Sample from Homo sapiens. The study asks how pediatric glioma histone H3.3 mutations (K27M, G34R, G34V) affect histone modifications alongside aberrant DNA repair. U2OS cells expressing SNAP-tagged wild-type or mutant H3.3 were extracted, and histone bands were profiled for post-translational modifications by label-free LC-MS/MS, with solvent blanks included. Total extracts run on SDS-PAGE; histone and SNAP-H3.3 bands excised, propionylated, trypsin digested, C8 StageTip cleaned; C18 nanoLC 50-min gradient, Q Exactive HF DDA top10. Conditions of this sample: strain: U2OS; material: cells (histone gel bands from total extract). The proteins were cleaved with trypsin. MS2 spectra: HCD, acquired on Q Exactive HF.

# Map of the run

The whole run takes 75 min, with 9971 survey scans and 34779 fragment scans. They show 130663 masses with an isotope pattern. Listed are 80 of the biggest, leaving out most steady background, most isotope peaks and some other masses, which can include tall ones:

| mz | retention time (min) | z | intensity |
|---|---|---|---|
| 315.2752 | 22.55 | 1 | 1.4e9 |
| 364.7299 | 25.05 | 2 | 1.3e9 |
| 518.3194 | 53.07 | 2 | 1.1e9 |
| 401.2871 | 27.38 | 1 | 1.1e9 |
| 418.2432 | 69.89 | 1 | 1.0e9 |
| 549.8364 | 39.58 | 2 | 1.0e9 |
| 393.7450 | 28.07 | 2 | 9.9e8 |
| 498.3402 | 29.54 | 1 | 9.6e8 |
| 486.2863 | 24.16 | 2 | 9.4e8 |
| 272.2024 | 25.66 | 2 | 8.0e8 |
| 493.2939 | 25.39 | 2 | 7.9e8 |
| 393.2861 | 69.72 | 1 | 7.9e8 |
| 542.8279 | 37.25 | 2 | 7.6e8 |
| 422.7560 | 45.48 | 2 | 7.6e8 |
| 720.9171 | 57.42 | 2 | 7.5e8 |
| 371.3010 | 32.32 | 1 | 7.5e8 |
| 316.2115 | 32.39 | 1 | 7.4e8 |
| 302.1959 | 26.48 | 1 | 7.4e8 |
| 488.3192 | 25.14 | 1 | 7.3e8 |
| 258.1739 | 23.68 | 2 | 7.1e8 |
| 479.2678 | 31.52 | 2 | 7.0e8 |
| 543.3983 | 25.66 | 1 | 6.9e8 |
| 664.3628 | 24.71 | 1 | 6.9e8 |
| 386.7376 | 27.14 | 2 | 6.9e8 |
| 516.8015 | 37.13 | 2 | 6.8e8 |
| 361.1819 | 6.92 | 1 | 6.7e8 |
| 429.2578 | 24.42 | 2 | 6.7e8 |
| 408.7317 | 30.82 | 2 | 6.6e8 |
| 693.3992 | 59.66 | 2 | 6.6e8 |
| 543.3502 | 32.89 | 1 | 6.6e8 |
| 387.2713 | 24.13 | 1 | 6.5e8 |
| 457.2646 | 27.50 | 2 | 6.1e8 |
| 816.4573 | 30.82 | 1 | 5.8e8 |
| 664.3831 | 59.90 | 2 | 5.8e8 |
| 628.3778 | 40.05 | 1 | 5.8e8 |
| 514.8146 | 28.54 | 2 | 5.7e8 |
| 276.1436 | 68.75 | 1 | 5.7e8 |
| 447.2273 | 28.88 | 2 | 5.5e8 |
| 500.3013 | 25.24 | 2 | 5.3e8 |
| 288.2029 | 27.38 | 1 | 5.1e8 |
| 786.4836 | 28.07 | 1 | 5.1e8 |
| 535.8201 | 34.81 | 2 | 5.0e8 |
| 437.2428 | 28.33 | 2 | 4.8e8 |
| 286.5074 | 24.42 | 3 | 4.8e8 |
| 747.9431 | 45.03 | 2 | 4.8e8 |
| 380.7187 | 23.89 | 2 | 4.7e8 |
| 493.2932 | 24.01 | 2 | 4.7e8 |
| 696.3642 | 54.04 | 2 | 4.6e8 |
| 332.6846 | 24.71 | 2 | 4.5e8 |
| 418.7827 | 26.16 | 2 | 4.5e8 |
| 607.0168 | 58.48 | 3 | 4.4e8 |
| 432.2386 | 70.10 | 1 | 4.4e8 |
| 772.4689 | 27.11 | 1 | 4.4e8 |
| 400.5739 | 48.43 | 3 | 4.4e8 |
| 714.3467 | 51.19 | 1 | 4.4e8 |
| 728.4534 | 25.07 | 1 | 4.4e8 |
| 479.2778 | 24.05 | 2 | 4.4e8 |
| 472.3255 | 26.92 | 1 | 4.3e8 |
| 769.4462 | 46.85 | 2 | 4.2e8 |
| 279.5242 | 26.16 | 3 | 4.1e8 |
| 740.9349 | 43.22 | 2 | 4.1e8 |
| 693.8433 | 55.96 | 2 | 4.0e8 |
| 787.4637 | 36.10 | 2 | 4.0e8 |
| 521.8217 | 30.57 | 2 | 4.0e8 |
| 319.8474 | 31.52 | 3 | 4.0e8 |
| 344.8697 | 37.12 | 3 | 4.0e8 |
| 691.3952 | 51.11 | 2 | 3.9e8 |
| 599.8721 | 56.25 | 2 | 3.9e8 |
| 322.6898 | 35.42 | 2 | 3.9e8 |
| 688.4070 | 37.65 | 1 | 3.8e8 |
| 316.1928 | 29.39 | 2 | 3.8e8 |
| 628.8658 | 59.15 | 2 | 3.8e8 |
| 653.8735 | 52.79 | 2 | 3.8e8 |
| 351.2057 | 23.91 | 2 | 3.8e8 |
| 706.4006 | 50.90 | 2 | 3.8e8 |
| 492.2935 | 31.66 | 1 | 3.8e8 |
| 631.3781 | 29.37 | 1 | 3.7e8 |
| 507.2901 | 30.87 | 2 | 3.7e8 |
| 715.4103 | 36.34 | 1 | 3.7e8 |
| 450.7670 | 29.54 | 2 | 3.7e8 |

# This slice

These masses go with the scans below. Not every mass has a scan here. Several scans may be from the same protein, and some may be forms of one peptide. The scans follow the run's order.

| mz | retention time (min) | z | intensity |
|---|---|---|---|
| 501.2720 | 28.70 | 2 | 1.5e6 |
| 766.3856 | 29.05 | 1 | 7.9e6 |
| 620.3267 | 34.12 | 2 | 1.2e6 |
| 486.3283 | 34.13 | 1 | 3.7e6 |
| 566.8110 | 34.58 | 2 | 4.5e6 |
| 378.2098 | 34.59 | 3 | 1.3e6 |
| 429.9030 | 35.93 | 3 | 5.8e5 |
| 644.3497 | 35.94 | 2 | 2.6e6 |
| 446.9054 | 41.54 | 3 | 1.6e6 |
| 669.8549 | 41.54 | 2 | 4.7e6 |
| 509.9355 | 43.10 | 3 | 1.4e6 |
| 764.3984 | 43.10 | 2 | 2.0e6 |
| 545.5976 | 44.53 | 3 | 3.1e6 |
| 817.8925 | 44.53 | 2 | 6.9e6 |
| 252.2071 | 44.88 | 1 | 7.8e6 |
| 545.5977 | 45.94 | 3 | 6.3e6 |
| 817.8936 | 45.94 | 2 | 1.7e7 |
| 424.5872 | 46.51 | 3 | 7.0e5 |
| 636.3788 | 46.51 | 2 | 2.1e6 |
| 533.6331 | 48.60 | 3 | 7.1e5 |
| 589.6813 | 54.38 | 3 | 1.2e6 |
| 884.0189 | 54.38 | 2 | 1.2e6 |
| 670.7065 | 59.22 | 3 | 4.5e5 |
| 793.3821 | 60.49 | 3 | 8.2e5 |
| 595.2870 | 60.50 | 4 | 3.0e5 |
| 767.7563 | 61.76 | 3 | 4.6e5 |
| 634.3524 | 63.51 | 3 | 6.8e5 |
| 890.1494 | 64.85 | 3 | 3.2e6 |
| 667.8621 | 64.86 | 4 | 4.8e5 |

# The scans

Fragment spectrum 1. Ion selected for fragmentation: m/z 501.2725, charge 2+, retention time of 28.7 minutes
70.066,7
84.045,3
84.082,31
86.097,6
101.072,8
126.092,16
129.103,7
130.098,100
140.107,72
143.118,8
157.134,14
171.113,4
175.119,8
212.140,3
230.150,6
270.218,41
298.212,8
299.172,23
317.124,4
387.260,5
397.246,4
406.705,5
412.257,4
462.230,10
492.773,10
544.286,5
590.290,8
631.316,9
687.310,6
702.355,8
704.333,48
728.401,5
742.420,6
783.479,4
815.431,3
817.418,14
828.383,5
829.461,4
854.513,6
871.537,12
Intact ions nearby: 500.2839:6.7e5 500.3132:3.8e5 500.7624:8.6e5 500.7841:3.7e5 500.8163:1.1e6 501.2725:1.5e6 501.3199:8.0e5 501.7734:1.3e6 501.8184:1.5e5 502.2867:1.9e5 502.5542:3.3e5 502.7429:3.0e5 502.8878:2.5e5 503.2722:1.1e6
Hits: {"K[+56.0262]LNQGTER": "probable, 90%"}
Protein: NADPH--cytochrome P450 reductase (POR, P16435)
Explained peaks: y1 175.12, y4 462.23, y5 590.29, y6 704.33, y7 817.42, b2 298.21, b3 412.26, b5 2+ 299.17, y6-NH3 687.31, a1 157.13, a2 270.22, imm. E-H2O 84.05, imm. L/I 86.10, imm. Q 101.07

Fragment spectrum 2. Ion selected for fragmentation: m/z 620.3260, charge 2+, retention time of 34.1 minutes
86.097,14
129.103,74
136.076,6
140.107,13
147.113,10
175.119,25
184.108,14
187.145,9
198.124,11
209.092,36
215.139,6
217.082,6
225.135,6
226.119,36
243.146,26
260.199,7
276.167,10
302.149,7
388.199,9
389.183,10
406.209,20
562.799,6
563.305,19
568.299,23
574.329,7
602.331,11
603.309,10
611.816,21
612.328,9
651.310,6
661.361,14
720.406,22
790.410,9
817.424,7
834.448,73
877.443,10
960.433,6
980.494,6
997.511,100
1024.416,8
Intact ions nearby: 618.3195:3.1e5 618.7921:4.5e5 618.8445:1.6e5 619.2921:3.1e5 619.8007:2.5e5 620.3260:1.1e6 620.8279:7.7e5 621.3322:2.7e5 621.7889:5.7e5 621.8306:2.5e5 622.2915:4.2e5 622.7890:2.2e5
Hits: {"NKYNTPK[+56.0262]YR": "probable, 90%"}
Protein: Large ribosomal subunit protein uL18 (RPL5, P46777)
Explained peaks: y1 175.12, y5 720.41, y6 834.45, y7 997.51, y8 2+ 563.31, b2 243.15, b3 406.21, y4-NH3 602.33, y6-NH3 817.42, y7-NH3 980.49, b2-H2O 225.14, b2-NH3 226.12, b3-H2O 388.20, b3-NH3 389.18, b5-H2O 2+ 302.15, prec-NH3 2+ 611.82, imm. Y 136.08

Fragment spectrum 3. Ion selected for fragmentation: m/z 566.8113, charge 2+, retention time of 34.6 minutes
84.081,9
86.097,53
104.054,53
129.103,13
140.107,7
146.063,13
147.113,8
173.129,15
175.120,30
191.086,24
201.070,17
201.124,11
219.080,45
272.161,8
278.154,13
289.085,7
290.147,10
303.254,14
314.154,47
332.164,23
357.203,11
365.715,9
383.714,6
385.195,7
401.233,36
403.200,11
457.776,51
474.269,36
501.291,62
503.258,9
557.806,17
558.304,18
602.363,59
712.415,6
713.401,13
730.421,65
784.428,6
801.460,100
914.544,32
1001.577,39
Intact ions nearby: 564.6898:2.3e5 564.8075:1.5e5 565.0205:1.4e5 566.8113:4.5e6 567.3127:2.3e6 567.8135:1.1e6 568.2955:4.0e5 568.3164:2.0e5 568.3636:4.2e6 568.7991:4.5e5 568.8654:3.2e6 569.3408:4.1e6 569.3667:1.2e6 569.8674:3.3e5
Hits: {"MSLAQKK[+56.0262]DR": "probable, 85%", "MSLAQK[+56.0262]KDR": "outside chance, 5%"}
The peaks do not settle the modification site.
Protein: Large ribosomal subunit protein uL18 (RPL5, P46777)
Explained peaks, taking the likeliest candidate: y1 175.12, y2 290.15, y3 474.27, y4 602.36, y5 730.42, y5 2+ 365.72, y6 801.46, y6 2+ 401.23, y7 914.54, y7 2+ 457.78, y8 1001.58, y8 2+ 501.29, b2 219.08, b3 332.16, b4 403.20, y5-H2O 712.42, y5-NH3 713.40, y5-NH3 2+ 357.20, y6-NH3 784.43, b2-H2O 201.07, b3-H2O 314.15, b4-H2O 385.20, a2 191.09, prec-H2O 2+ 557.81, prec-NH3 2+ 558.30, int(SL-CO) 173.13, int(SL) 201.12, int(SLA) 272.16, imm. K-NH3 84.08, imm. L/I 86.10, imm. M 104.05

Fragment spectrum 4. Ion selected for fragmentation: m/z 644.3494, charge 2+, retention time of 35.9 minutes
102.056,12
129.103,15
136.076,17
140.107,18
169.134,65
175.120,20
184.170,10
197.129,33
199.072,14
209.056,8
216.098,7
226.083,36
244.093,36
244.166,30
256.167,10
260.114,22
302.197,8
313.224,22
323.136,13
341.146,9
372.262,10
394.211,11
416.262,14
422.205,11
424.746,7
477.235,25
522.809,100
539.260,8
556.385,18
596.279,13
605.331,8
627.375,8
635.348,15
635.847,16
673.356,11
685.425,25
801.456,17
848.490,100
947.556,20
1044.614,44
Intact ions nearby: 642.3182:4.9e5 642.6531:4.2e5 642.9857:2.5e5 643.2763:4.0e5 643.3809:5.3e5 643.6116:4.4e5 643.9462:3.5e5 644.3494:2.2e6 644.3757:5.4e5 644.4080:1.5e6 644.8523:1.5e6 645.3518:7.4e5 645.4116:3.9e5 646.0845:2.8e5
Hits: {"ENPVYEK[+56.0262]KPK": "probable, 85%"}
Protein: Large ribosomal subunit protein uL18 (RPL5, P46777)
Explained peaks: y2 244.17, y3 372.26, y4 556.39, y5 685.43, y6 848.49, y6 2+ 424.75, y7 947.56, y8 1044.61, y8 2+ 522.81, b2 244.09, b3 341.15, y1-H2O 129.10, b2-H2O 226.08, b3-H2O 323.14, b4-H2O 422.21, a1 102.06, a2 216.10, prec-H2O 2+ 635.35, int(PV-CO) 169.13, int(PV) 197.13, int(K[+56.0262]K) 313.22, int(YEK[+56.0262]) 477.24, int(YEK[+56.0262]K) 605.33, int(PVYEK[+56.0262]) 673.36, int(PVYEK[+56.0262]K) 801.46, imm. Y 136.08, prec-H2O 2+ isotope 635.85

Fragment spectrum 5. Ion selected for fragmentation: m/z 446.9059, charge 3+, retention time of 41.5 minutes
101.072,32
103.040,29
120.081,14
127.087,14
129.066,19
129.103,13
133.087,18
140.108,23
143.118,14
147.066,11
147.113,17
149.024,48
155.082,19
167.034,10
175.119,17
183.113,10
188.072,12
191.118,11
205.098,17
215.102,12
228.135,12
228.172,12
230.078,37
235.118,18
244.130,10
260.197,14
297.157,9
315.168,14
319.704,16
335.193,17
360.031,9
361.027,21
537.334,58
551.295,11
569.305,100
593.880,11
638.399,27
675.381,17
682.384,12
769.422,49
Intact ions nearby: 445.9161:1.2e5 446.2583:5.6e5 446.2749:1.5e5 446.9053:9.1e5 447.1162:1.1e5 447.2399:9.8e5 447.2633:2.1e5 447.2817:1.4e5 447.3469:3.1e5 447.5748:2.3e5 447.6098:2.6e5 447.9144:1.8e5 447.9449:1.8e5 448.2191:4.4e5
Hits: {"GAVDGGLSIPHSTK": "secure, 99%"}
Protein: Large ribosomal subunit protein uL18 (RPL5, P46777)
Explained peaks: y1 147.11, y3 335.19, y5 569.31, y6 682.38, y7 769.42, b2 129.07, b3 228.14, y1-H2O 129.10, y5-H2O 551.30, a2 101.07, int(DGG) 230.08, int(GGLS) 315.17

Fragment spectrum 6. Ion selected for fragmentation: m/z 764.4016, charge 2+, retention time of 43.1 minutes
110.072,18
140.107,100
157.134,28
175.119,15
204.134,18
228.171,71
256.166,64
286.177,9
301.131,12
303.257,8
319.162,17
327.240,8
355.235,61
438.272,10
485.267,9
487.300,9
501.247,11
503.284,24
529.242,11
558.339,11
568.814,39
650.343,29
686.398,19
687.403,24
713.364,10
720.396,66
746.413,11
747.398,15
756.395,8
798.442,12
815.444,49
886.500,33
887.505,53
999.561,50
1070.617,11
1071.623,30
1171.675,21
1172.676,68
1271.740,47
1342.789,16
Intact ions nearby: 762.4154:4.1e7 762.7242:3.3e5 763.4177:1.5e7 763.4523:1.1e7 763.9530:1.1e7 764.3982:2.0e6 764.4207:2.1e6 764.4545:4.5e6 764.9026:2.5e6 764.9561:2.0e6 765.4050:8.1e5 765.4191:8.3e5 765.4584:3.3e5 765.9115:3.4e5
Hits: {"LDYHK[+56.0262]EQAAQLR": "probable, 90%"}
Protein: Replication factor C subunit 3 (RFC3, P40938)
Explained peaks: y1 175.12, y4 487.30, y5 558.34, y6 686.40, y7 815.44, y8 999.56, y9 2+ 568.81, y10 2+ 650.34, b4 529.24, b5 713.36, a4 501.25, imm. H 110.07

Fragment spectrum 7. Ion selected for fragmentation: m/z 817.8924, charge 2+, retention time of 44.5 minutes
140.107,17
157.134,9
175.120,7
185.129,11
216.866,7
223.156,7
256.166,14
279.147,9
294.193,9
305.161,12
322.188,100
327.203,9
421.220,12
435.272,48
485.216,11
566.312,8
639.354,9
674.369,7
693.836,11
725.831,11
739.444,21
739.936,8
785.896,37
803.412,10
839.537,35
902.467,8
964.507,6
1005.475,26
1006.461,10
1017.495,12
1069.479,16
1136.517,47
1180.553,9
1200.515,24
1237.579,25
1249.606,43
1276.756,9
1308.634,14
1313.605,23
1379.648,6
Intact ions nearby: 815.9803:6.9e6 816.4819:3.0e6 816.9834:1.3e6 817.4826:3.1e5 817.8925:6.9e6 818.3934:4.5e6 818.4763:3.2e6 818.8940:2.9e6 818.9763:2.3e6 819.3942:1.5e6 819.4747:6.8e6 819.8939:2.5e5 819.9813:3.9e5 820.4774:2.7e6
Hits: {"K[+56.0262]HIMGQNVADYM[+15.9949]R": "probable, 90%"}
Protein: Large ribosomal subunit protein uL18 (RPL5, P46777)
Explained peaks: y1 175.12, y3 485.22, y9 1069.48, y10 1200.52, y12 2+ 725.83, b2 322.19, b3 435.27, b4 566.31, b8 964.51, y3-CH4SO 421.22, y9-CH4SO 1005.48, y10-CH4SO 1136.52, y11-CH4SO 1249.61, y12-CH4SO 2+ 693.84, b2-NH3 305.16, a1 157.13, a2 294.19, prec-CH4SO 2+ 785.90

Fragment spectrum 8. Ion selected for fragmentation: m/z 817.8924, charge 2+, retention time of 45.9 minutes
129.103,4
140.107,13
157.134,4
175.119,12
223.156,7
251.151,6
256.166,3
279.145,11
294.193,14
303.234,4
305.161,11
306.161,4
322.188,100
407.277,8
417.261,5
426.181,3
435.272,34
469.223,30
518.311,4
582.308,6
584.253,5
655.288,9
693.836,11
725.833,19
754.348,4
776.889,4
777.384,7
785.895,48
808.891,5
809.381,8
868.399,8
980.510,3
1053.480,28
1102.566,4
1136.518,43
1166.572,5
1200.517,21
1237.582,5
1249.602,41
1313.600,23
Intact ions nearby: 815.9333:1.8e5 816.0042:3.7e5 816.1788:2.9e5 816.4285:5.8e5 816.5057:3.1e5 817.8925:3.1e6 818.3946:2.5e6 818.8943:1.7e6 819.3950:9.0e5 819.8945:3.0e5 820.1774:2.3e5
The same precursor as scan 7. A modification may sit on another residue here, which would move the fragments between the two sites. Recurring here: scan 7's b2, b3, y1, y10 and y12 2+.
Hits: {"K[+56.0262]HIM[+15.9949]GQNVADYMR": "probable, 85%"}
Protein: Large ribosomal subunit protein uL18 (RPL5, P46777)
Explained peaks: y1 175.12, y2 306.16, y3 469.22, y4 584.25, y5 655.29, y7 868.40, y9 1053.48, y10 1200.52, y11 1313.60, y12 2+ 725.83, b2 322.19, b3 435.27, b4 582.31, b8 980.51, b10 1166.57, y10-CH4SO 1136.52, y11-CH4SO 1249.60, y12-CH4SO 2+ 693.84, b2-NH3 305.16, b3-H2O 417.26, b4-CH4SO 518.31, b10-CH4SO 1102.57, a1 157.13, a2 294.19, a3 407.28, prec-CH4SO 2+ 785.90, prec-H2O 2+ 808.89, prec-NH3 2+ 809.38, int(HI-CO) 223.16, int(HI) 251.15

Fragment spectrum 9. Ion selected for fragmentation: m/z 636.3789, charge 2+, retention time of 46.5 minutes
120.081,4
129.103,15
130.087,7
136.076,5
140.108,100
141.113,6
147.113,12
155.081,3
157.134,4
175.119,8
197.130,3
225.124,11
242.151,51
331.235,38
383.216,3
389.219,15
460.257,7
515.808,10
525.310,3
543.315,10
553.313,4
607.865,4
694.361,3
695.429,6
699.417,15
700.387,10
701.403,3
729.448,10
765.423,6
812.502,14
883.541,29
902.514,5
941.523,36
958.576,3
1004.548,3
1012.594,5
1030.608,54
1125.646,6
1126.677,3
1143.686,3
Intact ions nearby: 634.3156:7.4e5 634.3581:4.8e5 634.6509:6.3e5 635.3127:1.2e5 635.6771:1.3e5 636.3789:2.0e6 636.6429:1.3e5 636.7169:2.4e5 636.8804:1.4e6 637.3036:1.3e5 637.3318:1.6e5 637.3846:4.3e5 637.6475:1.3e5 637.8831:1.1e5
Hits: {"GK[+56.0262]FAIRPDK[+56.0262]K": "probable, 90%"}
Protein: NADH-cytochrome b5 reductase 3 (CYB5R3, P00387)
Explained peaks: y1 147.11, y2 331.24, y4 543.32, y5 699.42, y6 812.50, y7 883.54, y8 1030.61, y8 2+ 515.81, y9 2+ 607.87, b2 242.15, b3 389.22, b4 460.26, b6 729.45, b8 941.52, b9 1125.65, y1-H2O 129.10, y1-NH3 130.09, y4-H2O 525.31, y8-H2O 1012.59, b2-NH3 225.12, int(RPDK[+56.0262]) 553.31, imm. F 120.08

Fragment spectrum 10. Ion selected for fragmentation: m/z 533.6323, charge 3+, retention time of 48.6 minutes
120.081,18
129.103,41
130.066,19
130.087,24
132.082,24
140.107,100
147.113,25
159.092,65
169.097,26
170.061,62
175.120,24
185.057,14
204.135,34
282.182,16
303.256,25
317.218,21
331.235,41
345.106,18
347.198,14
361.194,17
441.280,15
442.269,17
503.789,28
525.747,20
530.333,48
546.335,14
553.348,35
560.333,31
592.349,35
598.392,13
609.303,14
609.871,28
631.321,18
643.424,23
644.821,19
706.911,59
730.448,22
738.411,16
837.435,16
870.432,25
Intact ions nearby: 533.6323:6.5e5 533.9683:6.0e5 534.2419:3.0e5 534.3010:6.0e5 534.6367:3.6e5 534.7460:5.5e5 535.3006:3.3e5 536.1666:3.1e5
Hits: {"WNRPK[+56.0262]MSLAQK[+56.0262]K": "probable, 90%"}
Protein: Large ribosomal subunit protein uL18 (RPL5, P46777)
Explained peaks: y1 147.11, y2 331.24, y4 530.33, y5 643.42, y6 730.45, y11 2+ 706.91, b5 738.41, y1-H2O 129.10, y1-NH3 130.09, y3-NH3 442.27, b5-NH3 2+ 361.19, imm. W 159.09

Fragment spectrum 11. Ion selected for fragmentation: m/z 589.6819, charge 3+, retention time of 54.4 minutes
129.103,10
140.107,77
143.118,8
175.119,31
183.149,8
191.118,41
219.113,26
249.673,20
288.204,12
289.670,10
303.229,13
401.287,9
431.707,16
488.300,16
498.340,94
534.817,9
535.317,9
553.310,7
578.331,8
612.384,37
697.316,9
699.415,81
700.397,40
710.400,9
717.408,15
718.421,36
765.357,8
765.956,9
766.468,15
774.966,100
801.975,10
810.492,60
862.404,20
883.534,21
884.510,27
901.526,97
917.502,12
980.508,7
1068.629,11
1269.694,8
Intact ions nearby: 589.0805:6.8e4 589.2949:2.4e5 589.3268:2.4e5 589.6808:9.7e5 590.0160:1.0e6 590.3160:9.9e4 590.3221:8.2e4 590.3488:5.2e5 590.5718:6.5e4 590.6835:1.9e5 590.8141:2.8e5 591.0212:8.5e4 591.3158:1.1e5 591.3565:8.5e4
Hits: {"FAIRPDK[+56.0262]K[+56.0262]SNPIIR": "probable, 90%"}
Protein: NADH-cytochrome b5 reductase 3 (CYB5R3, P00387)
Explained peaks: y1 175.12, y2 288.20, y3 401.29, y4 498.34, y4 2+ 249.67, y5 612.38, y6 699.42, y7 883.53, y11 2+ 718.42, y12 2+ 774.97, y13 2+ 810.49, b2 219.11, b4 488.30, b7 884.51, b8 1068.63, b8 2+ 534.82, b9 2+ 578.33, b10 1269.69, y12-H2O 2+ 765.96, y13-NH3 2+ 801.98, a2 191.12, int(RPDK[+56.0262]) 553.31, b8 2+ isotope 535.32

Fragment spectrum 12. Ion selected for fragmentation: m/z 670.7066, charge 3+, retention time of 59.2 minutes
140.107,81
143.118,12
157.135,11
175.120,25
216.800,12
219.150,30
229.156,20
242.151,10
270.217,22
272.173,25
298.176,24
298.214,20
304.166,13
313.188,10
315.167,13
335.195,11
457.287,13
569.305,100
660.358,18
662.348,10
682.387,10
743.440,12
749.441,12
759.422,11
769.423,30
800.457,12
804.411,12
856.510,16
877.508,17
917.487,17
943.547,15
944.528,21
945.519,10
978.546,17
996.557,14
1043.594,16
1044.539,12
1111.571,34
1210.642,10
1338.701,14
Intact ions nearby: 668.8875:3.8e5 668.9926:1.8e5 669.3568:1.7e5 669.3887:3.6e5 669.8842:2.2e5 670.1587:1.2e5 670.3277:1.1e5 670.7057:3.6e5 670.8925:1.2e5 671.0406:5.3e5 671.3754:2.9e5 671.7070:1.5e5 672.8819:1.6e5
Hits: {"VFGALK[+56.0262]GAVDGGLSIPHSTK": "outside chance, 35%"}
Protein: Large ribosomal subunit protein uL18 (RPL5, P46777), if the peptide is right
Explained peaks: y3 335.20, y5 569.31, y6 682.39, y7 769.42, y10 996.56, y11 1111.57, y12 1210.64, y14 1338.70, b3 304.17, b8 800.46, y10-H2O 978.55, a2 219.15, int(GAL) 242.15, int(SIP) 298.18, int(K[+56.0262]GA) 313.19, int(GGLS) 315.17

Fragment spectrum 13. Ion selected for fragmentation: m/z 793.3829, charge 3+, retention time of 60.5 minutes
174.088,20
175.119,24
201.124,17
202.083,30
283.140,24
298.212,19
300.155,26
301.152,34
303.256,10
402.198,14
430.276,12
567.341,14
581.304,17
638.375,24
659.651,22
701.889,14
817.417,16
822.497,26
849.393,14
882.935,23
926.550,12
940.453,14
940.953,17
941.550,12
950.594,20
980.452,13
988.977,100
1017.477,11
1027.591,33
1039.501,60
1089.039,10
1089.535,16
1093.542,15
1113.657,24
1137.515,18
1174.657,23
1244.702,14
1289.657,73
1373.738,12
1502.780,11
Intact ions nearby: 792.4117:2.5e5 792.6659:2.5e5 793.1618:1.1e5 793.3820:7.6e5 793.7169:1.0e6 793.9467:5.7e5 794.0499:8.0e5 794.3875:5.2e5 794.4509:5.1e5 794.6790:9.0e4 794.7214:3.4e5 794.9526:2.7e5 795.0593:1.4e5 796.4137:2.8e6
Hits: {"NSVTPDMMEEMYKK[+56.0262]AHAAIR": "probable, 90%"}
Protein: Large ribosomal subunit protein uL18 (RPL5, P46777)
Explained peaks: y1 175.12, y4 430.28, y5 567.34, y6 638.38, y7 822.50, y8 950.59, y9 1113.66, y10 1244.70, y11 1373.74, y12 1502.78, y13 2+ 817.42, y14 2+ 882.94, y15 2+ 940.45, y16 2+ 988.98, y17 2+ 1039.50, y18 2+ 1089.04, b2 202.08, b3 301.15, b4 402.20, y16-NH3 2+ 980.45, b3-H2O 283.14, a2 174.09, int(VT) 201.12, y15 2+ isotope 940.95, y18 2+ isotope 1089.54

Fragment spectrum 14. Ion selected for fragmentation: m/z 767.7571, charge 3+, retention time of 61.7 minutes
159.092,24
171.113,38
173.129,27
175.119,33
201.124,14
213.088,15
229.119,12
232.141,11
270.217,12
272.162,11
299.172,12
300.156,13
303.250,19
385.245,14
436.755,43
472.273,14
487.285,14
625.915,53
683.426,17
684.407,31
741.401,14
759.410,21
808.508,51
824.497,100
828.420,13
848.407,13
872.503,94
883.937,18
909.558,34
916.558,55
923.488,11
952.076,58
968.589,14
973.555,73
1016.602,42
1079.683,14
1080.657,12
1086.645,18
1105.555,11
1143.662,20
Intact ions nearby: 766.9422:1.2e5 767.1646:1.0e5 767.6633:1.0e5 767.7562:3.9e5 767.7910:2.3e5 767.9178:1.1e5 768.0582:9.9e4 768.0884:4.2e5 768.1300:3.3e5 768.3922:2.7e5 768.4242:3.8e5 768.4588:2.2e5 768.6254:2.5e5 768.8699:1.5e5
Hits: {"TVK[+56.0262]SVGMIAGGTGITPM[+15.9949]LQVIR": "uncertain, 40%"}
Protein: NADH-cytochrome b5 reductase 3 (CYB5R3, P00387), if the peptide is right
Explained peaks: y1 175.12, y8 973.56, y8 2+ 487.29, y9 1086.65, y10 1143.66, b2 201.12, b3 385.25, b4 472.27, b7 759.41, b8 872.50, b8 2+ 436.76, y7-CH4SO 808.51, y8-CH4SO 909.56, b7-H2O 741.40, b17-H2O 2+ 828.42, a2 173.13, int(TGI) 272.16, int(IAGG) 299.17

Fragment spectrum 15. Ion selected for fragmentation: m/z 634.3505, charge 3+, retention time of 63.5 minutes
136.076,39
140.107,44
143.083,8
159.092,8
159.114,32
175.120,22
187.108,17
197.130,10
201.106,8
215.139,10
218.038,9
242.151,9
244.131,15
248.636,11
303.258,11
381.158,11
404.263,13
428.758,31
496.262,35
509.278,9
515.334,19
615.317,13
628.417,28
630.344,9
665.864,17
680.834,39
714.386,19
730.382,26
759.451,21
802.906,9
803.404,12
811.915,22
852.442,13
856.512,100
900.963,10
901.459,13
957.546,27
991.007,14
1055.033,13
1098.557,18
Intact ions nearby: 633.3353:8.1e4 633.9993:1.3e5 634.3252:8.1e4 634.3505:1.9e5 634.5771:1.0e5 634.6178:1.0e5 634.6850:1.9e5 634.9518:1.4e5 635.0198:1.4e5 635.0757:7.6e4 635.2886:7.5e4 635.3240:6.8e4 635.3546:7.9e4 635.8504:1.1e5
Hits: {"SVGMIAGGTGITPMLQVIR": "probable, 90%"}
Protein: NADH-cytochrome b5 reductase 3 (CYB5R3, P00387)
Explained peaks: y1 175.12, y4 515.33, y5 628.42, y6 759.45, y7 856.51, y7 2+ 428.76, b2 187.11, b3 244.13, a2 159.11, int(IAG) 242.15

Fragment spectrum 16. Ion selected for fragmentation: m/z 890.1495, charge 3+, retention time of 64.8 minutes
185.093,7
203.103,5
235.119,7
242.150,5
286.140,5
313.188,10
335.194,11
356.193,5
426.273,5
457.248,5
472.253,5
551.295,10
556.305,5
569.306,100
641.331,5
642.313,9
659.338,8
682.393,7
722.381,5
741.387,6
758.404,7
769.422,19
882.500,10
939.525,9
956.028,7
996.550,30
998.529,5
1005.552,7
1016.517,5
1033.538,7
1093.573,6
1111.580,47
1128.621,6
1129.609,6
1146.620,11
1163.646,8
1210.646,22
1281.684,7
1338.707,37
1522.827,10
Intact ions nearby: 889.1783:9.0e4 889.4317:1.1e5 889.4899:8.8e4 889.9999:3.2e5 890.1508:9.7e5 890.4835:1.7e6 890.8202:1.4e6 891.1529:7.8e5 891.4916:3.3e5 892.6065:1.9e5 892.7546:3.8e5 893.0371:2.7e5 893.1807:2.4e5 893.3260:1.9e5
Relative to scan 5, this peptide measures about 1329.73 Da heavier. The peaks in common include that scan's y3, y5, y6 and y7.
Hits: {"TTTGNK[+56.0262]VFGALK[+56.0262]GAVDGGLSIPHSTK": "probable, 90%"}
Protein: Large ribosomal subunit protein uL18 (RPL5, P46777)
Explained peaks: y3 335.19, y4 472.25, y5 569.31, y6 682.39, y7 769.42, y8 882.50, y9 939.53, y10 996.55, y11 1111.58, y12 1210.65, y13 1281.68, y14 1338.71, y15 1522.83, y19 2+ 956.03, y20 2+ 1005.55, b2 203.10, b6 659.34, b7 758.40, b10 1033.54, b11 1146.62, y5-H2O 551.30, y11-H2O 1093.57, b2-H2O 185.09, b3-H2O 286.14, b6-NH3 642.31, b7-NH3 741.39, b10-NH3 1016.52, int(PH) 235.12, int(K[+56.0262]G) 242.15, int(K[+56.0262]GA) 313.19, int(GNK[+56.0262]) 356.19, int(GALK[+56.0262]) 426.27

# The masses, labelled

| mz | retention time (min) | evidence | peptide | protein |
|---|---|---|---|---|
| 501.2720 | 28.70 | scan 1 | K[+56.0262]LNQGTER | POR |
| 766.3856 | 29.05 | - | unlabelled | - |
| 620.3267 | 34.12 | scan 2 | NKYNTPK[+56.0262]YR | RPL5 |
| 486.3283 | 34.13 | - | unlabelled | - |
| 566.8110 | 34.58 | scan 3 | MSLAQKK[+56.0262]DR (site uncertain) | RPL5 |
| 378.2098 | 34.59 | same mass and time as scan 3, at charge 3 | MSLAQKK[+56.0262]DR (site uncertain) | RPL5 |
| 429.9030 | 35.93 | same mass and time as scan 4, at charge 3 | ENPVYEK[+56.0262]KPK | RPL5 |
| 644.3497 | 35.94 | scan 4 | ENPVYEK[+56.0262]KPK | RPL5 |
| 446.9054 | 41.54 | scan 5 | GAVDGGLSIPHSTK | RPL5 |
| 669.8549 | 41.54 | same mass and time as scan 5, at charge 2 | GAVDGGLSIPHSTK | RPL5 |
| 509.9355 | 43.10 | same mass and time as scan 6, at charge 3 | LDYHK[+56.0262]EQAAQLR | RFC3 |
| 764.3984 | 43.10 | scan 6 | LDYHK[+56.0262]EQAAQLR | RFC3 |
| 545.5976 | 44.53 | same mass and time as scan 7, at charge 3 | K[+56.0262]HIMGQNVADYM[+15.9949]R | RPL5 |
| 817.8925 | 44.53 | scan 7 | K[+56.0262]HIMGQNVADYM[+15.9949]R | RPL5 |
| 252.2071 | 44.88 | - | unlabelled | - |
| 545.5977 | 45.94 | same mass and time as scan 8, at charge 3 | K[+56.0262]HIM[+15.9949]GQNVADYMR | RPL5 |
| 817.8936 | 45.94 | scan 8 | K[+56.0262]HIM[+15.9949]GQNVADYMR | RPL5 |
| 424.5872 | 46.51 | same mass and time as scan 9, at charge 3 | GK[+56.0262]FAIRPDK[+56.0262]K | CYB5R3 |
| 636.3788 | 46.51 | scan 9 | GK[+56.0262]FAIRPDK[+56.0262]K | CYB5R3 |
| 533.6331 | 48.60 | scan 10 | WNRPK[+56.0262]MSLAQK[+56.0262]K | RPL5 |
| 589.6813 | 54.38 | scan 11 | FAIRPDK[+56.0262]K[+56.0262]SNPIIR | CYB5R3 |
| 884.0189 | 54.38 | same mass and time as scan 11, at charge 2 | FAIRPDK[+56.0262]K[+56.0262]SNPIIR | CYB5R3 |
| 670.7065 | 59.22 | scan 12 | VFGALK[+56.0262]GAVDGGLSIPHSTK (only a guess) | RPL5, if the peptide is right |
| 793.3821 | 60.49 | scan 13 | NSVTPDMMEEMYKK[+56.0262]AHAAIR | RPL5 |
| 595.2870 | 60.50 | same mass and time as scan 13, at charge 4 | NSVTPDMMEEMYKK[+56.0262]AHAAIR | RPL5 |
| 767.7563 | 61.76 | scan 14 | TVK[+56.0262]SVGMIAGGTGITPM[+15.9949]LQVIR (only a guess) | CYB5R3, if the peptide is right |
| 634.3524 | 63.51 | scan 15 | SVGMIAGGTGITPMLQVIR | CYB5R3 |
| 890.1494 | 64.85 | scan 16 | TTTGNK[+56.0262]VFGALK[+56.0262]GAVDGGLSIPHSTK | RPL5 |
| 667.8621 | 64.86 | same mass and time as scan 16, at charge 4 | TTTGNK[+56.0262]VFGALK[+56.0262]GAVDGGLSIPHSTK | RPL5 |

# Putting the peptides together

- Scans 2, 3, 4, 5, 7, 8, 10, 13 and 16: 8 peptides of Large ribosomal subunit protein uL18 (RPL5, P46777). These scans cover residues 42-50, 153-178, 197-209, 229-258 and 266-279 of its 297 residues. Scan 12 may belong here too.
- Scans 9, 11 and 15: 3 peptides of NADH-cytochrome b5 reductase 3 (CYB5R3, P00387). These scans cover residues 155-170 and 174-192 of its 301 residues. Scan 14 may belong here too.